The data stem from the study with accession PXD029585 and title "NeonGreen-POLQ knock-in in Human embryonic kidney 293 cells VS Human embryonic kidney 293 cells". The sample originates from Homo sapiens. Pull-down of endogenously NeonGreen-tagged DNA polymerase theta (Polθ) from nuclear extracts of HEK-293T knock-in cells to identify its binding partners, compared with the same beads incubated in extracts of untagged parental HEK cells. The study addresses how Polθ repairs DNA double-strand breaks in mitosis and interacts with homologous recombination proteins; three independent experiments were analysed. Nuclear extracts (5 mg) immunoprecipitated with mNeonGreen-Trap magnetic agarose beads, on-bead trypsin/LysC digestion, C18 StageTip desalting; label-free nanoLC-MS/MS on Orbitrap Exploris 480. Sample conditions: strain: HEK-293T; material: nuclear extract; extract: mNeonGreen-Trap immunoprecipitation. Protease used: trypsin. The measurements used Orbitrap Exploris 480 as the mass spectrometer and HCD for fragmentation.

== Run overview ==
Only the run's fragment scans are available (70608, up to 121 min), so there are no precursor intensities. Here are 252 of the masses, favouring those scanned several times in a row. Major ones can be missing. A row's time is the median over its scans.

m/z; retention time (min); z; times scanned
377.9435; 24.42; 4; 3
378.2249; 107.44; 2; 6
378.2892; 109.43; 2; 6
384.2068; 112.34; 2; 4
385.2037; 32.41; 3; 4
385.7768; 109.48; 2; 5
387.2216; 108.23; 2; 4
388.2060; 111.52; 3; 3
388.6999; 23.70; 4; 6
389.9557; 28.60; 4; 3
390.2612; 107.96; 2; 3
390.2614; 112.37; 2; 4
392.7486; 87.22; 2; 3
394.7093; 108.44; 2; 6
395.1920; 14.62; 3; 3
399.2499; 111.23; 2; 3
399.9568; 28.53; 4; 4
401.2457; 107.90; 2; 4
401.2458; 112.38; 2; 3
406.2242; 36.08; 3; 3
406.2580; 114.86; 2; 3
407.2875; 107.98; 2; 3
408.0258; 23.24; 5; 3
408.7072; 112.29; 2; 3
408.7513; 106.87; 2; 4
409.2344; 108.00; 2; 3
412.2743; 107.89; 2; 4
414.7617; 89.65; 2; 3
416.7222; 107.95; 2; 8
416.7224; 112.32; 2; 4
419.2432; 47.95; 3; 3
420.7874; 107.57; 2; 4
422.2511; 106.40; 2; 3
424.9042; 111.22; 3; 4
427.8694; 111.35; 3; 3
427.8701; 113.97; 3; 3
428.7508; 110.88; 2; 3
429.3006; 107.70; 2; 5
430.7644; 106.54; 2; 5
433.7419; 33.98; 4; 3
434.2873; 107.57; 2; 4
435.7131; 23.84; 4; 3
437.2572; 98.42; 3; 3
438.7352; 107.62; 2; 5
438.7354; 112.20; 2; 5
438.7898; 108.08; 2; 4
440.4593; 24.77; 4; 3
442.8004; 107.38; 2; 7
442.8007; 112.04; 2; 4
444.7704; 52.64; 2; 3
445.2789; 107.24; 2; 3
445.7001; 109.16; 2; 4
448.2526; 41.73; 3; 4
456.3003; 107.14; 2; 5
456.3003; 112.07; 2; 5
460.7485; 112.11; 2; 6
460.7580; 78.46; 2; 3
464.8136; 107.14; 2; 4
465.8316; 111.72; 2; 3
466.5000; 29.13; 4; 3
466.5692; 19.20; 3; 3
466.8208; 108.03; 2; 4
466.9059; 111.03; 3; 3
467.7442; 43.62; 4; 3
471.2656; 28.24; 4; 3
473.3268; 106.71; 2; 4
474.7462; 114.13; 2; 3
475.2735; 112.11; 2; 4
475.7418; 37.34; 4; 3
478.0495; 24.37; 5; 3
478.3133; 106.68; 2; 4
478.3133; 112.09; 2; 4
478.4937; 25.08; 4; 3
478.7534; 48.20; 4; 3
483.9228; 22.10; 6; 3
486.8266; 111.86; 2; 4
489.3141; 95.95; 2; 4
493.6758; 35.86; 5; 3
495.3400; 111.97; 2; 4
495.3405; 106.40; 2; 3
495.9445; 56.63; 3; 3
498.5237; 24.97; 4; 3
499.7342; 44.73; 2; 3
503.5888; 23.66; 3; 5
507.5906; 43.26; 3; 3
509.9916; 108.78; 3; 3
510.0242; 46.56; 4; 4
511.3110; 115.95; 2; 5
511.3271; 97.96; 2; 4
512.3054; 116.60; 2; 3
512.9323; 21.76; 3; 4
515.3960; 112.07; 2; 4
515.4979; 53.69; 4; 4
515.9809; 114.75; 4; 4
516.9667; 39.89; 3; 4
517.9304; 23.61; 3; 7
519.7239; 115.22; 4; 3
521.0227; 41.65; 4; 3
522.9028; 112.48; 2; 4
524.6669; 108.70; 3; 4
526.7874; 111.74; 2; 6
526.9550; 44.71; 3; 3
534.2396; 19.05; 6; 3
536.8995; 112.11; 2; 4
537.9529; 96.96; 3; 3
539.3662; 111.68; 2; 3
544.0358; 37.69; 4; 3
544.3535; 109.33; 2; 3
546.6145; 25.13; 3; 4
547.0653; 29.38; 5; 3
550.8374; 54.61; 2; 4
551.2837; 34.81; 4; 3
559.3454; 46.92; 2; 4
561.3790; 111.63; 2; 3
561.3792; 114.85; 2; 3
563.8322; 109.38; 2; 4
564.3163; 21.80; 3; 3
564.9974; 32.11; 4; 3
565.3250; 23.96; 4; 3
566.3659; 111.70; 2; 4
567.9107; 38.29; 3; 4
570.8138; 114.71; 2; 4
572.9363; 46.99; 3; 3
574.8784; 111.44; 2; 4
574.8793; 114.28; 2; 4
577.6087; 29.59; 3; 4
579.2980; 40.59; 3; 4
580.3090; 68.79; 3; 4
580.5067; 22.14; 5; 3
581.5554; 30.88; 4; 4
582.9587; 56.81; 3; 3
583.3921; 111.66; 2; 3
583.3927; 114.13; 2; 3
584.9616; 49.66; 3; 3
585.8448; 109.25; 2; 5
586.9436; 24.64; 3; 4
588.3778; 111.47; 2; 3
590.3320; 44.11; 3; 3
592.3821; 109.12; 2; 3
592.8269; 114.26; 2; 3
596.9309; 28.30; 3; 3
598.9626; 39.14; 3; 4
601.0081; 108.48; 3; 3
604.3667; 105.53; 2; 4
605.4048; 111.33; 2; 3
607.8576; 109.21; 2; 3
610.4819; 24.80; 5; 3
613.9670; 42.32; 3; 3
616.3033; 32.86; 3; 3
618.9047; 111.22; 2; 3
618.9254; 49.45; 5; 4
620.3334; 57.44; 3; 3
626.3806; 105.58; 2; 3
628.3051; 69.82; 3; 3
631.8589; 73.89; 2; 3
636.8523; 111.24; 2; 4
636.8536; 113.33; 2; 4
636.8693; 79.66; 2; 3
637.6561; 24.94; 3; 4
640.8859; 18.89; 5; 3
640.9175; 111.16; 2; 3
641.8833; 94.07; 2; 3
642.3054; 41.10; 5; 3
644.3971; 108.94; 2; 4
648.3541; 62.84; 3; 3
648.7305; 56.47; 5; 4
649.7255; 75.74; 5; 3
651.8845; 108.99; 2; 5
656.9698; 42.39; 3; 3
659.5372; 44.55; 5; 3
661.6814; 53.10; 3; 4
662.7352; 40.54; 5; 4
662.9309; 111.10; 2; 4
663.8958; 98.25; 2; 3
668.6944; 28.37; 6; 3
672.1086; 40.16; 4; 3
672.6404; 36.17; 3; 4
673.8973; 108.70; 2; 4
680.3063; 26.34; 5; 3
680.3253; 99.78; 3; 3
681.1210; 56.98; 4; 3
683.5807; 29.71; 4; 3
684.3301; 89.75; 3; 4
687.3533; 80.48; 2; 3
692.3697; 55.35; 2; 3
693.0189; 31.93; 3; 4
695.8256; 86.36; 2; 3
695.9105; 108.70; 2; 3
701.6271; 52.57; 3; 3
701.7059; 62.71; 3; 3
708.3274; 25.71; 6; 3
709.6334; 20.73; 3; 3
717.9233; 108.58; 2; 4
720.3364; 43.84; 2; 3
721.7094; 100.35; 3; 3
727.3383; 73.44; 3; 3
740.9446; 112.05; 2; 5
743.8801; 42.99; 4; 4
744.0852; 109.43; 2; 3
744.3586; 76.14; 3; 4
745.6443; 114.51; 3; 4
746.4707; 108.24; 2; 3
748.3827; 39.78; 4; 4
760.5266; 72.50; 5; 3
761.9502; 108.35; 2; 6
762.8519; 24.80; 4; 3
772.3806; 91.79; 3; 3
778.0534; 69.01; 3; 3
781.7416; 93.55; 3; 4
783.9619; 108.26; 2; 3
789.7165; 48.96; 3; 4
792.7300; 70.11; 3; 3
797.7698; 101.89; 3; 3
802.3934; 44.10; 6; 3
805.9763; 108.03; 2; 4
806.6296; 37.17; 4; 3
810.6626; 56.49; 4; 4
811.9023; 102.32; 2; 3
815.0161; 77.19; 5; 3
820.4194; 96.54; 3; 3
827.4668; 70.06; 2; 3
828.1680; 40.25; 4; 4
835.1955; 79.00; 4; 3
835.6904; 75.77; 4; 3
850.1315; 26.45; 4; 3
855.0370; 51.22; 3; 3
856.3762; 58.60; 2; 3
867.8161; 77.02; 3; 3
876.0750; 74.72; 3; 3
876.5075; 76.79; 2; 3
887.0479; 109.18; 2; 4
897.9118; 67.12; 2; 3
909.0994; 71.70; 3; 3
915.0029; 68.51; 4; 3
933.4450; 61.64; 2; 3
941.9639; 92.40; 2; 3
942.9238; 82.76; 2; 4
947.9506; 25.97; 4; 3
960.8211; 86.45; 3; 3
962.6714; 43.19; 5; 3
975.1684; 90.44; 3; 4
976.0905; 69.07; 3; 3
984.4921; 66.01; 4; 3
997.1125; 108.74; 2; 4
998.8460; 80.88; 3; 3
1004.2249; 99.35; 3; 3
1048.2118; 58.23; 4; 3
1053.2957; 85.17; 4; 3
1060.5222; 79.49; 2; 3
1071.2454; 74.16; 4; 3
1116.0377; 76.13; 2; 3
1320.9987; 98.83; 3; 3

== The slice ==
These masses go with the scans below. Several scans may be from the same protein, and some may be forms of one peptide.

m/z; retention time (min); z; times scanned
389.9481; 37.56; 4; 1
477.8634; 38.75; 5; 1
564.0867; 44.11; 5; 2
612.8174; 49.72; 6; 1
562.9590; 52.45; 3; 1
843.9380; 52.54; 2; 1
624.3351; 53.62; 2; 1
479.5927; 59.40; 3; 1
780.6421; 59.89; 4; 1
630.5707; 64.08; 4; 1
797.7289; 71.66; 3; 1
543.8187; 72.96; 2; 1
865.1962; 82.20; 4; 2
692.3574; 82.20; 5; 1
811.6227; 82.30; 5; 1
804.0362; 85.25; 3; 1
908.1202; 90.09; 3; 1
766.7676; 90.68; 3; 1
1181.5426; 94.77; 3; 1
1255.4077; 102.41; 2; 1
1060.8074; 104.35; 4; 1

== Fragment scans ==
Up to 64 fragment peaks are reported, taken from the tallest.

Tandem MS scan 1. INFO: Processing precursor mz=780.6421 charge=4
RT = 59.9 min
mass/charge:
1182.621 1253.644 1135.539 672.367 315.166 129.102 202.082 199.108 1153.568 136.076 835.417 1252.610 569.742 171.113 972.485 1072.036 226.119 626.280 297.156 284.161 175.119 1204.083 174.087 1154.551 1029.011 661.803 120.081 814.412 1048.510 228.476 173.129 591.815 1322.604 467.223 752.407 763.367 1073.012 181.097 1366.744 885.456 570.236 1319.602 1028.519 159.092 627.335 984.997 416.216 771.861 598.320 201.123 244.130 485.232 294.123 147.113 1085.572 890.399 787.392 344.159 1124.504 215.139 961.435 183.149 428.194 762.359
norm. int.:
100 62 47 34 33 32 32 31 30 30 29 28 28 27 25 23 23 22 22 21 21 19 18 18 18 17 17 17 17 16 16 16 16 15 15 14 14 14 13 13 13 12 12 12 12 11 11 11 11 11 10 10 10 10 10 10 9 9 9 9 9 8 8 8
Sequence: NSLTSLPTYSSSYSQHLAPLSASTSHINR (0.99)
Source protein: Leucine zipper putative tumor suppressor 3 (LZTS3, O60299)
Fragment ions: 175.119 = y1, 814.412 = y7, 885.456 = y8, 972.485 = y9, 1085.572 = y10, 1182.621 = y11, 591.815 = y11++, 627.335 = y12++, 1366.744 = y13, 752.407 = y14++, 984.997 = y18++, 1028.519 = y19++, 1072.036 = y20++, 1204.083 = y22++, 1252.610 = y23++, 835.417 = y23+++, 202.082 = b2, 315.166 = b3, 416.216 = b4, 1153.568 = b22++, 297.156 = b3-H2O, 485.232 = b5-H2O, 598.320 = b6-H2O, 174.087 = a2, 171.113 = internal PT-CO, 173.129 = internal SL-CO, 181.097 = internal PT-H2O, 199.108 = internal PT, 201.123 = internal SL, 215.139 = internal LT, 136.076 = immonium Y

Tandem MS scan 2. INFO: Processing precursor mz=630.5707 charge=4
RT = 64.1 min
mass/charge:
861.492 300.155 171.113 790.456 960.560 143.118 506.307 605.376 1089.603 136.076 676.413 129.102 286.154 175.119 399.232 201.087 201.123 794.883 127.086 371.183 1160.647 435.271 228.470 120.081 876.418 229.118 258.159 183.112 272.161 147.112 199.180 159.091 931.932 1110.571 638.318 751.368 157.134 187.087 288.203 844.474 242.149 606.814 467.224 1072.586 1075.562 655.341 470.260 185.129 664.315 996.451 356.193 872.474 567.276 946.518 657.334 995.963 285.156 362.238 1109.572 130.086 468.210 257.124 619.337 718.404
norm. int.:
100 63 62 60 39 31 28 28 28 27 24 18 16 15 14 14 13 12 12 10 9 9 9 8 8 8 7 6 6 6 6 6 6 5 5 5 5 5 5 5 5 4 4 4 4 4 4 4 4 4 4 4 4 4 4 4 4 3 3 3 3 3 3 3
Sequence: VWLLQQYSGMTHEDIVQESKK (0.99)
Source protein: Zinc finger CCCH domain-containing protein 7B (ZC3H7B, Q9UGR2)
Fragment ions: 147.112 = y1, 362.238 = y3, 619.337 = y5, 718.404 = y6, 946.518 = y8, 606.814 = y10++, 657.334 = y11++, 751.368 = y13++, 794.883 = y14++, 876.418 = y15++, 286.154 = b2, 1075.562 = b9, 129.102 = y1-H2O, 130.086 = y1-NH3, 931.932 = y16-NH3++, 995.963 = y17-NH3++, 258.159 = a2, 136.076 = immonium Y, 159.091 = immonium W
Likely interfering peptide: VAEVANAVAFIR (2+, m/z 630.36): 171.113 = b2, 175.119 = y1, 288.203 = y2, 300.155 = b3, 435.271 = y3, 470.260 = b5, 506.307 = y4, 605.376 = y5, 655.341 = b7, 676.413 = y6, 790.456 = y7, 861.492 = y8, 960.560 = y9, 1089.603 = y10, 1160.647 = y11

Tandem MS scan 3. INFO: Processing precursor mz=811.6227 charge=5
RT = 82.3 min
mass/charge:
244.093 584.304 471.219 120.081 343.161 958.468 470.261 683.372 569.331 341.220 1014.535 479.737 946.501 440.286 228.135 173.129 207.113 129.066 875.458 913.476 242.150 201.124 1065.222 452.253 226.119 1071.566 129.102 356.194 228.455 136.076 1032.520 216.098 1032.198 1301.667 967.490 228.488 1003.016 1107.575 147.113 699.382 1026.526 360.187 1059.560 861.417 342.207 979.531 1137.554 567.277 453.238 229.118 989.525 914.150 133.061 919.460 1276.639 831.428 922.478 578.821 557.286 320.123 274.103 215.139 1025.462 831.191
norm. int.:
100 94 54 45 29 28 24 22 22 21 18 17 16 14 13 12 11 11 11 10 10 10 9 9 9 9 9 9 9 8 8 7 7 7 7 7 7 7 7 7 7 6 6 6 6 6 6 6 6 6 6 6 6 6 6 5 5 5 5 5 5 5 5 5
Sequence: LSFGDTLQVQNIHGAFNALGGADRLTSNPLASHDYILK (0.60)
Source protein: Endoplasmic reticulum-Golgi intermediate compartment protein 1 (ERGIC1, Q969X5), if the peptide is right
Fragment ions: 147.113 = y1, 875.458 = y7, 946.501 = y8, 578.821 = y10++, 453.238 = y12+++, 1014.535 = y19++, 913.476 = y26+++, 1107.575 = y31+++, 201.124 = b2, 129.102 = y1-H2O, 1071.566 = b10-H2O, 173.129 = a2, 120.081 = immonium F, 136.076 = immonium Y

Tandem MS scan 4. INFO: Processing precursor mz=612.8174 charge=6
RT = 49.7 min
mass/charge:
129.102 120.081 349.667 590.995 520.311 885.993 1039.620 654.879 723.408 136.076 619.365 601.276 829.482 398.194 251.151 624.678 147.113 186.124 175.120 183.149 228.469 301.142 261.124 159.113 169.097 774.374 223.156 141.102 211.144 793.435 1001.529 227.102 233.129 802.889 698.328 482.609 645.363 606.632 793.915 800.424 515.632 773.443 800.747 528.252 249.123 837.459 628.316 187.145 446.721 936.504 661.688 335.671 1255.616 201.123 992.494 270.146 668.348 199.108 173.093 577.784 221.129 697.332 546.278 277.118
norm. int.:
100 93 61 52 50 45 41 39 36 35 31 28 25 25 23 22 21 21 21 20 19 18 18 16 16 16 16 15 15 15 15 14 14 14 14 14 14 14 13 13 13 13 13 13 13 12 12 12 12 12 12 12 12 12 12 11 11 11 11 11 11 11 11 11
Sequence: MSREPPPPYVTPATFETPEVHAGTGVVGNKPRPR (0.90)
Source protein: Splicing factor ESS-2 homolog (ESS2, Q96DF8)
Fragment ions: 175.120 = y1, 619.365 = y12++, 654.879 = y13++, 723.408 = y14++, 482.609 = y14+++, 515.632 = y15+++, 837.459 = y16++, 885.993 = y17++, 590.995 = y17+++, 936.504 = y18++, 624.678 = y18+++, 601.276 = b5, 301.142 = b5++, 698.328 = b6, 349.667 = b6++, 398.194 = b7++, 446.721 = b8++, 528.252 = b9++, 577.784 = b10++, 1255.616 = b11, 628.316 = b11++, 141.102 = internal PA-CO, 169.097 = internal PA, 173.093 = internal AT, 199.108 = internal TP, 201.123 = internal VT, 221.129 = internal TF-CO, 227.102 = internal EP, 233.129 = internal PY-CO, 249.123 = internal TF, 261.124 = internal PY, 270.146 = internal TPA, 277.118 = internal FE, 120.081 = immonium F, 136.076 = immonium Y

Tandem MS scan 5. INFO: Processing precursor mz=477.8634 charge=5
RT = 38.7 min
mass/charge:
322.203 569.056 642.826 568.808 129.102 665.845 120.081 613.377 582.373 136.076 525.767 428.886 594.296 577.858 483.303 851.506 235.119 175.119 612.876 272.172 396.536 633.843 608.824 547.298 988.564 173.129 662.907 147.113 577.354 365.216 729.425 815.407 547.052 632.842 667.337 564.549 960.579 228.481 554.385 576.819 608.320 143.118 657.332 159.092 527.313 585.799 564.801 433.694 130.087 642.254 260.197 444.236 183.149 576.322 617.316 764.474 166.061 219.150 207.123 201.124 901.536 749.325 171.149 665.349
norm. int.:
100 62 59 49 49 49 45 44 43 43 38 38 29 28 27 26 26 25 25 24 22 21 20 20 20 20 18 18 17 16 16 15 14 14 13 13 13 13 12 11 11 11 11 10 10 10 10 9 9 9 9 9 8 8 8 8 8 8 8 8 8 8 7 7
Sequence: LSALRPIVNHPHYEDAGLRAR (0.90)
Source protein: Protein C-mannosyl-transferase DPY19L1 (DPY19L1, Q2PZI1)
Fragment ions: 175.119 = y1, 322.203 = y6++, 444.236 = y8++, 525.767 = y9++, 594.296 = y10++, 396.536 = y10+++, 642.826 = y11++, 428.886 = y11+++, 201.124 = b2, 173.129 = a2, 642.254 = internal PHYED, 136.076 = immonium Y

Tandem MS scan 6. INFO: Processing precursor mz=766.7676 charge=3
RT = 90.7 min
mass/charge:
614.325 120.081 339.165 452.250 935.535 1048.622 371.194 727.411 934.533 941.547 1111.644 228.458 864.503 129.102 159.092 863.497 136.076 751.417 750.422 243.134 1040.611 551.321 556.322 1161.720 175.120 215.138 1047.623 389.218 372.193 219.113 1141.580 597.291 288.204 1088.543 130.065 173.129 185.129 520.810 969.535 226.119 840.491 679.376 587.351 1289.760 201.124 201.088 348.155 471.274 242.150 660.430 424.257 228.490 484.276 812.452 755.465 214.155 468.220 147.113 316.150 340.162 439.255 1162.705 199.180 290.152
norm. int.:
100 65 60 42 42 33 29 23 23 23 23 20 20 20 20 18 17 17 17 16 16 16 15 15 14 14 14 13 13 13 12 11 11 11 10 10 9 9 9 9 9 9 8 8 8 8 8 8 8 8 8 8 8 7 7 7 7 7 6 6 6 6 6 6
Sequence: LALKTIDWVAFAEIIPQNQK (0.99)
Source protein: ATP synthase peripheral stalk subunit d, mitochondrial (ATP5PD, O75947)
Fragment ions: 147.113 = y1, 389.218 = y3, 614.325 = y5, 727.411 = y6, 840.491 = y7, 969.535 = y8, 679.376 = y12++, 185.129 = b2, 755.465 = b7, 941.547 = b8, 471.274 = b8++, 1040.611 = b9, 520.810 = b9++, 1111.644 = b10, 556.322 = b10++, 129.102 = y1-H2O, 372.193 = y3-NH3, 597.291 = y5-NH3, 290.152 = internal AFA, 340.162 = internal PQN, 348.155 = internal FAE, 468.220 = internal PQNQ, 120.081 = immonium F, 159.092 = immonium W

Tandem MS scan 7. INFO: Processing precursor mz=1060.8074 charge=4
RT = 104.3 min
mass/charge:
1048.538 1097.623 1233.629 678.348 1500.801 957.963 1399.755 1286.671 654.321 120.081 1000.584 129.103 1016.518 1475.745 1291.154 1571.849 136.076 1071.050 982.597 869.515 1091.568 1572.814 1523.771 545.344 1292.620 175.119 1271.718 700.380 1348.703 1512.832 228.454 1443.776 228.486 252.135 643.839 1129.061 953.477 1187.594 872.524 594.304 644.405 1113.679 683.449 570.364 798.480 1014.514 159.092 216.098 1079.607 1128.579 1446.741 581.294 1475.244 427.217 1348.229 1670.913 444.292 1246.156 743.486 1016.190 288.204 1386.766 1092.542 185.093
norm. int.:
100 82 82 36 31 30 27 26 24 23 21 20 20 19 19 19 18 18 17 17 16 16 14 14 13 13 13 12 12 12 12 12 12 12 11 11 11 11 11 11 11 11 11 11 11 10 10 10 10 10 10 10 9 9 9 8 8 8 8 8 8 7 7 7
Sequence: KLAASVLDALDPPGPTLDPLDLLPYSETRLDALDSFGSTR (0.90)
Source protein: Zinc finger CCCH domain-containing protein 7B (ZC3H7B, Q9UGR2)
Fragment ions: 175.119 = y1, 654.321 = y6, 953.477 = y9, 957.963 = y17++, 1014.514 = y18++, 1071.050 = y19++, 1128.579 = y20++, 1233.629 = y22++, 1291.154 = y23++, 1446.741 = y26++, 1475.244 = y27++, 1523.771 = y28++, 1016.190 = y28+++, 1048.538 = y29+++, 570.364 = b6, 683.449 = b7, 798.480 = b8, 869.515 = b9, 982.597 = b10, 1097.623 = b11, 1079.607 = b11-H2O, 1443.776 = b28-NH3++, 1670.913 = b32-H2O++, 252.135 = internal PPG, 427.217 = internal PTLD, 581.294 = internal PGPTLD, 120.081 = immonium F, 136.076 = immonium Y, 1016.518 = y28+++ isotope, 1475.745 = y27++ isotope

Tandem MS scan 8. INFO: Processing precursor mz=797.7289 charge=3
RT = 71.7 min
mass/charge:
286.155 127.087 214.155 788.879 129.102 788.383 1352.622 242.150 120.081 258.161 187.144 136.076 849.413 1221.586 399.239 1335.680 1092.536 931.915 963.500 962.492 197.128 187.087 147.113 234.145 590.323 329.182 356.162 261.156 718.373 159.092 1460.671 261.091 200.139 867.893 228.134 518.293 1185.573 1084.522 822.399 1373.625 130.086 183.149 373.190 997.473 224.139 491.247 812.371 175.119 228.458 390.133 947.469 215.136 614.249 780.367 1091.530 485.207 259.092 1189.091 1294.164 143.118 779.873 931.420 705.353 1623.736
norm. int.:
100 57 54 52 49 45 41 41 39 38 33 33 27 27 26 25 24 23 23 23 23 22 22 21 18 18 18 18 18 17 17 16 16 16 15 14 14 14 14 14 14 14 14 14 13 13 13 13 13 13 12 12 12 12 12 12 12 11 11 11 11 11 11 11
Compared with scan 2, the neutral mass is about 128.09 Da lighter. Shared peaks include scan 2's b2 and y1. Shifted by that mass, divided by the ion's charge: that scan's y3 to 234.145 (y2 here), y5 to 491.247 (y4 here), y15++ to 812.371 (y14++ here).
Sequence: VWLLQQYSGMTHEDIVQESK (0.99)
Source protein: Zinc finger CCCH domain-containing protein 7B (ZC3H7B, Q9UGR2)
Fragment ions: 147.113 = y1, 234.145 = y2, 491.247 = y4, 947.469 = y8, 1084.522 = y9, 1185.573 = y10, 1373.625 = y12, 1460.671 = y13, 1623.736 = y14, 812.371 = y14++, 286.155 = b2, 399.239 = b3, 129.102 = y1-H2O, 130.086 = y1-NH3, 867.893 = y15-NH3++, 931.420 = y16-H2O++, 931.915 = y16-NH3++, 258.161 = a2, 136.076 = immonium Y, 159.092 = immonium W
Likely interfering peptide: TINLYPLTNYTFGTKEPLYEKDSSVAAR (4+, m/z 798.66): 175.119 = y1, 329.182 = b3, 590.323 = y6, 705.353 = y7, 962.492 = y9

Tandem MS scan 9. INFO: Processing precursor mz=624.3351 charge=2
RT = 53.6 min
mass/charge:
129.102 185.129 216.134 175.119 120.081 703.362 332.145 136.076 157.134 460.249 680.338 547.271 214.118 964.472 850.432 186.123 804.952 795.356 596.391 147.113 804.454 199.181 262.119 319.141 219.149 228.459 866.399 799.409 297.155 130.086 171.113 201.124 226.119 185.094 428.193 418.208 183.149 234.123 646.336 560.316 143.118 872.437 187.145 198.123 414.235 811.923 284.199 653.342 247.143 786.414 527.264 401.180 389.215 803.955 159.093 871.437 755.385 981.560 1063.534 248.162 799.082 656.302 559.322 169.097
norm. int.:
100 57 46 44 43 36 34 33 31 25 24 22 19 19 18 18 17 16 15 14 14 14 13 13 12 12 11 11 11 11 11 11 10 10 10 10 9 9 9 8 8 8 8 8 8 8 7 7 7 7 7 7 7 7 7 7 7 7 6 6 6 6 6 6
Sequence: LAVNFGVSKPSE (0.99)
Source protein: 5'-3' exoribonuclease 1 (XRN1, Q8IZH2)
Fragment ions: 332.145 = y3, 547.271 = y5, 646.336 = y6, 703.362 = y7, 850.432 = y8, 964.472 = y9, 1063.534 = y10, 185.129 = b2, 284.199 = b3, 157.134 = a2, 319.141 = internal NFG, 418.208 = internal VNFG, 120.081 = immonium F
Likely interfering peptide: SKPGAAMVEMADGYAVDR (3+, m/z 623.29): 175.119 = y1, 216.134 = b2, 389.215 = y3, 460.249 = y4, 680.338 = y6, 866.399 = y8, 871.437 = b9

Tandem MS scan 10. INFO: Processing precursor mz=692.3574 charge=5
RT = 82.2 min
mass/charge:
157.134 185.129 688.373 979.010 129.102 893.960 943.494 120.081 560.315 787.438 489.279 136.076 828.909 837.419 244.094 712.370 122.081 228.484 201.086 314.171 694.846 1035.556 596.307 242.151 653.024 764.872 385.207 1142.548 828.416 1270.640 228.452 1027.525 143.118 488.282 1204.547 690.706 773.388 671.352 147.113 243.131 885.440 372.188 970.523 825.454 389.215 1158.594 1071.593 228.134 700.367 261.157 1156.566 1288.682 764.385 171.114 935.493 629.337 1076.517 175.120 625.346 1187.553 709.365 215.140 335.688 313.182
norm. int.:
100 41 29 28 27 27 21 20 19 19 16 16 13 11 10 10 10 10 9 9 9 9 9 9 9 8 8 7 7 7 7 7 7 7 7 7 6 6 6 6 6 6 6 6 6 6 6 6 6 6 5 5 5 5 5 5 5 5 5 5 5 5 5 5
Sequence: AIEALKEFNEDGALAVLQQFKDSDLSHVQNK (0.99)
Source protein: Heterogeneous nuclear ribonucleoprotein Q (SYNCRIP, O60506)
Fragment ions: 147.113 = y1, 261.157 = y2, 389.215 = y3, 488.282 = y4, 625.346 = y5, 712.370 = y6, 825.454 = y7, 1027.525 = y9, 1142.548 = y10, 1270.640 = y11, 709.365 = y12++, 773.388 = y13++, 837.419 = y14++, 893.960 = y15++, 596.307 = y15+++, 943.494 = y16++, 629.337 = y16+++, 979.010 = y17++, 1035.556 = y18++, 690.706 = y18+++, 185.129 = b2, 314.171 = b3, 385.207 = b4, 694.846 = b13++, 129.102 = y1-H2O, 372.188 = y3-NH3, 764.385 = y13-H2O++, 764.872 = y13-NH3++, 828.416 = y14-H2O++, 828.909 = y14-NH3++, 885.440 = y15-NH3++, 157.134 = a2, 143.118 = internal AV-CO, 171.114 = internal AV, 201.086 = internal EA, 228.134 = internal VQ, 242.151 = internal LQ, 244.094 = internal NE, 120.081 = immonium F

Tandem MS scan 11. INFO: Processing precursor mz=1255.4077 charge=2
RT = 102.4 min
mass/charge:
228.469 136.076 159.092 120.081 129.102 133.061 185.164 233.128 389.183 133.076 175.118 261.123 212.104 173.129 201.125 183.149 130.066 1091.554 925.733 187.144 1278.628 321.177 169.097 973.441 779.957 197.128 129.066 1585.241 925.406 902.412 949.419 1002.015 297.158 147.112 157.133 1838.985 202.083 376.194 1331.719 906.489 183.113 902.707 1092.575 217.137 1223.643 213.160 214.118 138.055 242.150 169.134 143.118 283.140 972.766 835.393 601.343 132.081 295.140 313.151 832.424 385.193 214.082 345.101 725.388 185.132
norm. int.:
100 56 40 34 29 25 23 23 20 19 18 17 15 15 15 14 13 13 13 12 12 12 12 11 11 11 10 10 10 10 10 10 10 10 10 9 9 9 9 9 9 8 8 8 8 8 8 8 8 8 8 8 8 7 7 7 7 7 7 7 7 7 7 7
Sequence: no peptide assigned

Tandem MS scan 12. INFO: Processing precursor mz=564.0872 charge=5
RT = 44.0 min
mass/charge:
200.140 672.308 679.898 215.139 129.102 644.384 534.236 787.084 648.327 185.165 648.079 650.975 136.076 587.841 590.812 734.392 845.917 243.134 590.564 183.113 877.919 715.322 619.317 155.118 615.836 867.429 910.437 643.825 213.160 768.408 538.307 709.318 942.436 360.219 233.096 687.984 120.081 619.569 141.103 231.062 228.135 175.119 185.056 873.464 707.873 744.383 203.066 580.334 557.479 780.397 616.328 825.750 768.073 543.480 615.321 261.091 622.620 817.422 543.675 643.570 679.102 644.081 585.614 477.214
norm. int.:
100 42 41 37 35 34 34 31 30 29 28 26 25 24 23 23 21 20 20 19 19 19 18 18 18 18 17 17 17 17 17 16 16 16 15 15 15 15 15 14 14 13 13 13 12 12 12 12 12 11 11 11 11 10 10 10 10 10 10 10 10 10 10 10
Sequence: NIDDGTSDRPYSHALVAGIDRYPRK (0.90)
Source protein: Large ribosomal subunit protein eL27 (RPL27, P61353)
Fragment ions: 360.219 = y5++, 538.307 = y9++, 587.841 = y10++, 644.384 = y11++, 679.898 = y12++, 873.464 = y15++, 734.392 = y19+++, 768.073 = y20+++, 787.084 = y21+++, 228.135 = b2, 129.102 = y1-H2O, 817.422 = y6-NH3, 200.140 = a2, 136.076 = immonium Y, 768.408 = y20+++ isotope

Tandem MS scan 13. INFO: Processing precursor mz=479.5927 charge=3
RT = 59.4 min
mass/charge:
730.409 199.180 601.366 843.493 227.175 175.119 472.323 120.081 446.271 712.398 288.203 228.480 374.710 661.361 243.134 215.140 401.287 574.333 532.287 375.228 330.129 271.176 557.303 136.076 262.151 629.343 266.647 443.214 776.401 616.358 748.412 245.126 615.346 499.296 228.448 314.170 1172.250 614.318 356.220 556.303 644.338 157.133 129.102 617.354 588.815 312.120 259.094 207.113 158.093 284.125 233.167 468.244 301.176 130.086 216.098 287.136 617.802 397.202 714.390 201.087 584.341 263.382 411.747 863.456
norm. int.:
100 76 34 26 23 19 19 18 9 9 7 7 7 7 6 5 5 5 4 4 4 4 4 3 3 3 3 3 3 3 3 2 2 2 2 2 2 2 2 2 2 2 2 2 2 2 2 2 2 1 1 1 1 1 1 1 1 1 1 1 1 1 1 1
Sequence: FLRDPFSQALSR (0.99)
Source protein: Splicing factor ESS-2 homolog (ESS2, Q96DF8)
Fragment ions: 175.119 = y1, 262.151 = y2, 375.228 = y3, 446.271 = y4, 574.333 = y5, 661.361 = y6, 588.815 = y10++, 532.287 = b4, 266.647 = b4++, 629.343 = b5, 776.401 = b6, 863.456 = b7, 158.093 = y1-NH3, 245.126 = y2-NH3, 557.303 = y5-NH3, 644.338 = y6-NH3, 233.167 = a2, 748.412 = a6, 120.081 = immonium F
Likely interfering peptide: LLEEALLR (2+, m/z 478.79): 227.175 = b2, 288.203 = y2, 356.220 = b3, 401.287 = y3, 472.323 = y4, 601.366 = y5, 730.409 = y6, 843.493 = y7

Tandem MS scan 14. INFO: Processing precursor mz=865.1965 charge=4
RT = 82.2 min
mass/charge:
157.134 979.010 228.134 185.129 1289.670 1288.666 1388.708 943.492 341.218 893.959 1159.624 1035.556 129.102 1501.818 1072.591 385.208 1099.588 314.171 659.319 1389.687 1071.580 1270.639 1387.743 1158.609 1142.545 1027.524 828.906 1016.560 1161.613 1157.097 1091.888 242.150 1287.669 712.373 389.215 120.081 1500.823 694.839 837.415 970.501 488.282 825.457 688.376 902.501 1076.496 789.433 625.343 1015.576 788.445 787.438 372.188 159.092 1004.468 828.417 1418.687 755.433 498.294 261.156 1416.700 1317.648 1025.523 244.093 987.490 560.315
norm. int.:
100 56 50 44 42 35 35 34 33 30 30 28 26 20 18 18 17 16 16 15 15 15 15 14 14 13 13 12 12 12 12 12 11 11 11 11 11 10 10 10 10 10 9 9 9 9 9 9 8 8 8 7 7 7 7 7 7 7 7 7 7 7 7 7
The same neutral mass as scan 10, in a different charge state and at about the same time. Recurring here: scan 10's y9, y10, y11, y14++, y15++, y16++, y17++ and y18++.
Sequence: AIEALKEFNEDGALAVLQQFKDSDLSHVQNK (0.99)
Source protein: Heterogeneous nuclear ribonucleoprotein Q (SYNCRIP, O60506)
Fragment ions: 261.156 = y2, 389.215 = y3, 488.282 = y4, 625.343 = y5, 712.373 = y6, 825.457 = y7, 1027.524 = y9, 1142.545 = y10, 1270.639 = y11, 837.415 = y14++, 893.959 = y15++, 943.492 = y16++, 979.010 = y17++, 1035.556 = y18++, 1099.588 = y20++, 1157.097 = y21++, 1416.700 = y25++, 987.490 = y26+++, 1091.888 = y29+++, 185.129 = b2, 314.171 = b3, 385.208 = b4, 498.294 = b5, 755.433 = b7, 902.501 = b8, 1317.648 = b12, 659.319 = b12++, 694.839 = b13++, 1158.609 = b21++, 129.102 = y1-H2O, 372.188 = y3-NH3, 828.417 = y14-H2O++, 828.906 = y14-NH3++, 970.501 = y17-NH3++, 157.134 = a2, 228.134 = internal VQ, 242.150 = internal LQ, 244.093 = internal NE, 341.218 = internal VLQ, 120.081 = immonium F

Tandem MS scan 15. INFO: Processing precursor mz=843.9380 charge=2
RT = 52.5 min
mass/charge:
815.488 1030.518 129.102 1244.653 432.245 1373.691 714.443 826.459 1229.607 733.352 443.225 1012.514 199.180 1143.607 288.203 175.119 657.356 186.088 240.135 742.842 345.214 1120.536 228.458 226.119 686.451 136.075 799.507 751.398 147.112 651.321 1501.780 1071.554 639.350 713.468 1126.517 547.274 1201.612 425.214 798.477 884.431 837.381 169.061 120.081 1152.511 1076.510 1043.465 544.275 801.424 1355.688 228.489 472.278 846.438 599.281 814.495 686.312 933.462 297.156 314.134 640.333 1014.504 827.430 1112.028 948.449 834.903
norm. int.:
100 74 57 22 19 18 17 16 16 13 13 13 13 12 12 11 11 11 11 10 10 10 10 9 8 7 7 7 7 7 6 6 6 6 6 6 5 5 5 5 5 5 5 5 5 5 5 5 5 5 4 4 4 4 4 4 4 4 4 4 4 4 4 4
Sequence: GQKETLPSIWDSPTK (0.99)
Source protein: Dolichyl-phosphate beta-glucosyltransferase (ALG5, Q9Y673)
Fragment ions: 147.112 = y1, 345.214 = y3, 432.245 = y4, 547.274 = y5, 733.352 = y6, 846.438 = y7, 933.462 = y8, 1030.518 = y9, 1143.607 = y10, 1244.653 = y11, 1373.691 = y12, 1501.780 = y13, 751.398 = y13++, 186.088 = b2, 443.225 = b4, 544.275 = b5, 657.356 = b6, 129.102 = y1-H2O, 1012.514 = y9-H2O, 1355.688 = y12-H2O, 169.061 = b2-NH3, 297.156 = b3-NH3, 425.214 = b4-H2O, 639.350 = b6-H2O, 640.333 = b6-NH3, 472.278 = internal KETL, 599.281 = internal PSIWD, 686.312 = internal PSIWDS

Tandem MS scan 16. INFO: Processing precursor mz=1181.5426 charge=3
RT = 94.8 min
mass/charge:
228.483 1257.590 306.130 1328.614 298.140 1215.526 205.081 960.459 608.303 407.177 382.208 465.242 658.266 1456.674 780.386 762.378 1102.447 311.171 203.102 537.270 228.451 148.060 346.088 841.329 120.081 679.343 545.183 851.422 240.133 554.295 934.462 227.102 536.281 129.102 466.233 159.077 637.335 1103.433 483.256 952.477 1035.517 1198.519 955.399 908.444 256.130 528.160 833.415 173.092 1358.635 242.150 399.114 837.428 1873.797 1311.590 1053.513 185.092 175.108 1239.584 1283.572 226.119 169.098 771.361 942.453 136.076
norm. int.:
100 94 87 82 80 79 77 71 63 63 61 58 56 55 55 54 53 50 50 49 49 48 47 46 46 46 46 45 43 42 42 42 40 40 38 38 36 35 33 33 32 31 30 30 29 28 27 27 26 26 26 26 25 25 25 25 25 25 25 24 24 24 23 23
Sequence: DDDFGKYNFLLQEDGDLAGATPEAPAAAATATTGE (0.90)
Source protein: Zinc finger CCCH domain-containing protein 7B (ZC3H7B, Q9UGR2)
Fragment ions: 148.060 = y1, 205.081 = y2, 306.130 = y3, 407.177 = y4, 960.459 = y11, 1257.590 = y14, 1358.635 = y15, 346.088 = b3, 841.329 = b7, 1102.447 = b9, 1215.526 = b10, 1328.614 = b11, 1456.674 = b12, 942.453 = y11-H2O, 1239.584 = y14-H2O, 1311.590 = b11-NH3, 1283.572 = b24-NH3++, 240.133 = internal APA, 242.150 = internal LAG, 298.140 = internal PEA, 311.171 = internal APAA, 382.208 = internal PAAAA, 483.256 = internal PAAAAT, 120.081 = immonium F, 136.076 = immonium Y

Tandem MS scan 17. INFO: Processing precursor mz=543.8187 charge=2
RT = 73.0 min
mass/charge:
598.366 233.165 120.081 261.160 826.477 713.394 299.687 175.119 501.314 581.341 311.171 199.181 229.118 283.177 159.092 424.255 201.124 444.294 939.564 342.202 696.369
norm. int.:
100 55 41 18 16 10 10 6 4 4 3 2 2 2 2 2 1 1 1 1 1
Sequence: no peptide assigned

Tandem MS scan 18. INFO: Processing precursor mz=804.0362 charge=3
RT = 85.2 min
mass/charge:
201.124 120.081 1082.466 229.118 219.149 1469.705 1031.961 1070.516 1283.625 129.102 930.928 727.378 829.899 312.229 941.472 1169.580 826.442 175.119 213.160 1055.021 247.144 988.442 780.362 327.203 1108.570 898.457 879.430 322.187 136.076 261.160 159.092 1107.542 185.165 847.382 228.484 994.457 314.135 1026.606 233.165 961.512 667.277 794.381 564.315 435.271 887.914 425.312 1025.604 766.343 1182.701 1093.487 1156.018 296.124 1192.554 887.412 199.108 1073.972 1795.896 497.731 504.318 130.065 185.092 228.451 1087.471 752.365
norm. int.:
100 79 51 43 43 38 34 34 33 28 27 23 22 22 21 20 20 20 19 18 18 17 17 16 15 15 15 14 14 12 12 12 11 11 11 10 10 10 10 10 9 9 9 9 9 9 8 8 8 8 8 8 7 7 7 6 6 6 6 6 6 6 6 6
Sequence: VFTSDSDASGWAFRFPMGEFR (0.99)
Source protein: Zinc finger CCCH domain-containing protein 7B (ZC3H7B, Q9UGR2)
Fragment ions: 175.119 = y1, 322.187 = y2, 794.381 = y13++, 829.899 = y14++, 887.412 = y15++, 930.928 = y16++, 988.442 = y17++, 1031.961 = y18++, 1156.018 = y20++, 247.144 = b2, 1073.972 = y19-NH3++, 219.149 = a2, 120.081 = immonium F, 159.092 = immonium W, 887.914 = y15++ isotope
Likely interfering peptide: DLVGMGHHFLPSEPTKWNVEDVYEFIR (4+, m/z 804.65): 229.118 = b2, 435.271 = y3, 564.315 = y4, 727.378 = y5, 826.442 = y6, 941.472 = y7, 994.457 = b9, 1070.516 = y8, 1107.542 = b10, 1169.580 = y9, 1283.625 = y10, 1469.705 = y11, 1795.896 = y14

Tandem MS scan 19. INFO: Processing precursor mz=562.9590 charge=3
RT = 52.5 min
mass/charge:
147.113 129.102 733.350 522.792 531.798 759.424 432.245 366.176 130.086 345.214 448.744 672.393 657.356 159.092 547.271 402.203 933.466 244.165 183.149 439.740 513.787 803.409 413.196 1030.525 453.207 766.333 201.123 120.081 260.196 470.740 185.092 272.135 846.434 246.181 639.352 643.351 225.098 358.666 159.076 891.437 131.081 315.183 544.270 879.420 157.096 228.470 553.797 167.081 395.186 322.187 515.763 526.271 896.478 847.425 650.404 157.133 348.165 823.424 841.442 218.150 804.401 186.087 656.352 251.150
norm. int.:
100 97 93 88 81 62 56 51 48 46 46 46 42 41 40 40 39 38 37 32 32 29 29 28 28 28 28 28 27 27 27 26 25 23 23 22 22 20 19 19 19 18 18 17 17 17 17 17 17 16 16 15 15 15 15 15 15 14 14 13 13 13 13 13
The same neutral mass as scan 15, at another charge and at about the same time. Recurring here: that scan's y1, y3, y4, y5, y6, y7, y8 and y9.
Sequence: GQKETLPSIWDSPTK (0.99)
Source protein: Dolichyl-phosphate beta-glucosyltransferase (ALG5, Q9Y673)
Fragment ions: 147.113 = y1, 345.214 = y3, 432.245 = y4, 547.271 = y5, 733.350 = y6, 846.434 = y7, 933.466 = y8, 1030.525 = y9, 515.763 = y9++, 186.087 = b2, 544.270 = b5, 657.356 = b6, 841.442 = b8, 129.102 = y1-H2O, 130.086 = y1-NH3, 358.666 = y6-NH3++, 639.352 = b6-H2O, 823.424 = b8-H2O, 159.092 = immonium W

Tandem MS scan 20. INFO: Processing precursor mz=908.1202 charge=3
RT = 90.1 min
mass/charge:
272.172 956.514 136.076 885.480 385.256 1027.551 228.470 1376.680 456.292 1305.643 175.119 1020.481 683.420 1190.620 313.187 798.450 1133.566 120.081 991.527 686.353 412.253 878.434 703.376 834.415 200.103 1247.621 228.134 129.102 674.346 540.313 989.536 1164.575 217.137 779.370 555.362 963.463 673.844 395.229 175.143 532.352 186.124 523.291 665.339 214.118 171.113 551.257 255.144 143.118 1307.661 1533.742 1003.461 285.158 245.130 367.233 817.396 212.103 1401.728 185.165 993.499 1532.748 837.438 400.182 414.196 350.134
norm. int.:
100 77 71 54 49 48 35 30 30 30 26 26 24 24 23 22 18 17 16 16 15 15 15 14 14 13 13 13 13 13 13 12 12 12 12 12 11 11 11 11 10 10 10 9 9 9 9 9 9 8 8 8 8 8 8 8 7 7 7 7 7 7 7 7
Sequence: QALVQYMEGLNVADYAASDQVALPR (0.99)
Source protein: Zinc finger CCCH domain-containing protein 7B (ZC3H7B, Q9UGR2)
Fragment ions: 175.119 = y1, 272.172 = y2, 385.256 = y3, 456.292 = y4, 555.362 = y5, 683.420 = y6, 798.450 = y7, 885.480 = y8, 956.514 = y9, 1027.551 = y10, 1190.620 = y11, 1305.643 = y12, 1376.680 = y13, 200.103 = b2, 313.187 = b3, 412.253 = b4, 540.313 = b5, 703.376 = b6, 834.415 = b7, 963.463 = b8, 1020.481 = b9, 1133.566 = b10, 1532.748 = b14, 255.144 = y2-NH3, 395.229 = b4-NH3, 523.291 = b5-NH3, 686.353 = b6-NH3, 817.396 = b7-NH3, 1003.461 = b9-NH3, 143.118 = internal GL-CO, 171.113 = internal GL, 186.124 = internal NV-CO, 214.118 = internal NV, 228.134 = internal VQ, 285.158 = internal GLN, 350.134 = internal ADY, 400.182 = internal NVAD, 414.196 = internal EGLN, 136.076 = immonium Y, 1533.742 = b14 isotope

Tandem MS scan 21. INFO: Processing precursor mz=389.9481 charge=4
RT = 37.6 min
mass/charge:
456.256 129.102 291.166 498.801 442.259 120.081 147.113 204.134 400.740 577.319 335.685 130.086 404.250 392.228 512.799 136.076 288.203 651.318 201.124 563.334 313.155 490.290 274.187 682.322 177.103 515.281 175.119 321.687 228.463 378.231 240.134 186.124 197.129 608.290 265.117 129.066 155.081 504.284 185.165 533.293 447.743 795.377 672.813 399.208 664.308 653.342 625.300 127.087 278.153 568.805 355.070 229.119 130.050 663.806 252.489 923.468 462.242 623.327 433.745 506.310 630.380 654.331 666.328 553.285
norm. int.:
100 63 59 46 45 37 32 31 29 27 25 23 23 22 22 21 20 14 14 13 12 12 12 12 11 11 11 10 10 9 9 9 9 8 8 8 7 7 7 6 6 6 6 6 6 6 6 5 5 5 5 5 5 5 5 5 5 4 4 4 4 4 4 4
Sequence: IVEYEKEMEKMK (0.90)
Source protein: ATP synthase peripheral stalk subunit d, mitochondrial (ATP5PD, O75947)
Fragment ions: 147.113 = y1, 278.153 = y2, 666.328 = y5, 795.377 = y6, 923.468 = y7, 462.242 = y7++, 608.290 = y9++, 672.813 = y10++, 129.102 = y1-H2O, 130.086 = y1-NH3, 663.806 = y10-H2O++, 185.165 = a2, 136.076 = immonium Y, 664.308 = y10-H2O++ isotope

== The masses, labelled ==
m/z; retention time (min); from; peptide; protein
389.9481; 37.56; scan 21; IVEYEKEMEKMK; ATP5PD
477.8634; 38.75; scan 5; LSALRPIVNHPHYEDAGLRAR; DPY19L1
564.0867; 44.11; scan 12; NIDDGTSDRPYSHALVAGIDRYPRK; RPL27
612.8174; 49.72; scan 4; MSREPPPPYVTPATFETPEVHAGTGVVGNKPRPR; ESS2
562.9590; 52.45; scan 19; GQKETLPSIWDSPTK; ALG5
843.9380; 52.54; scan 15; GQKETLPSIWDSPTK; ALG5
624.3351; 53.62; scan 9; LAVNFGVSKPSE; XRN1
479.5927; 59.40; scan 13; FLRDPFSQALSR; ESS2
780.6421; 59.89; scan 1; NSLTSLPTYSSSYSQHLAPLSASTSHINR; LZTS3
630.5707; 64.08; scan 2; VWLLQQYSGMTHEDIVQESKK; ZC3H7B
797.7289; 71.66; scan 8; VWLLQQYSGMTHEDIVQESK; ZC3H7B
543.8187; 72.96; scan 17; no label; -
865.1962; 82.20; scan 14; AIEALKEFNEDGALAVLQQFKDSDLSHVQNK; SYNCRIP
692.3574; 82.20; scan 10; AIEALKEFNEDGALAVLQQFKDSDLSHVQNK; SYNCRIP
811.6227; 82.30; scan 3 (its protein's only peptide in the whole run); LSFGDTLQVQNIHGAFNALGGADRLTSNPLASHDYILK (uncertain); ERGIC1, if the peptide is right (rests on one peptide)
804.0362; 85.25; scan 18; VFTSDSDASGWAFRFPMGEFR; ZC3H7B
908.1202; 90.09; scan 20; QALVQYMEGLNVADYAASDQVALPR; ZC3H7B
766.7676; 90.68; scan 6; LALKTIDWVAFAEIIPQNQK; ATP5PD
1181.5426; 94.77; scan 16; DDDFGKYNFLLQEDGDLAGATPEAPAAAATATTGE; ZC3H7B
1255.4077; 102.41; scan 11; no label; -
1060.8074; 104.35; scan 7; KLAASVLDALDPPGPTLDPLDLLPYSETRLDALDSFGSTR; ZC3H7B

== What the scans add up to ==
- Scans 2, 7, 8, 16, 18 and 20: 6 peptides of Zinc finger CCCH domain-containing protein 7B (ZC3H7B, Q9UGR2). These scans cover residues 54-78, 330-369, 642-662, 870-890 and 943-977 of its 977 residues.
- Scans 4 and 13: 2 peptides of Splicing factor ESS-2 homolog (ESS2, Q96DF8). These scans cover residues 94-127 and 251-262 of its 476 residues.
- Scans 6 and 21: 2 peptides of ATP synthase peripheral stalk subunit d, mitochondrial (ATP5PD, O75947). These scans cover residues 6-25 and 112-123 of its 161 residues.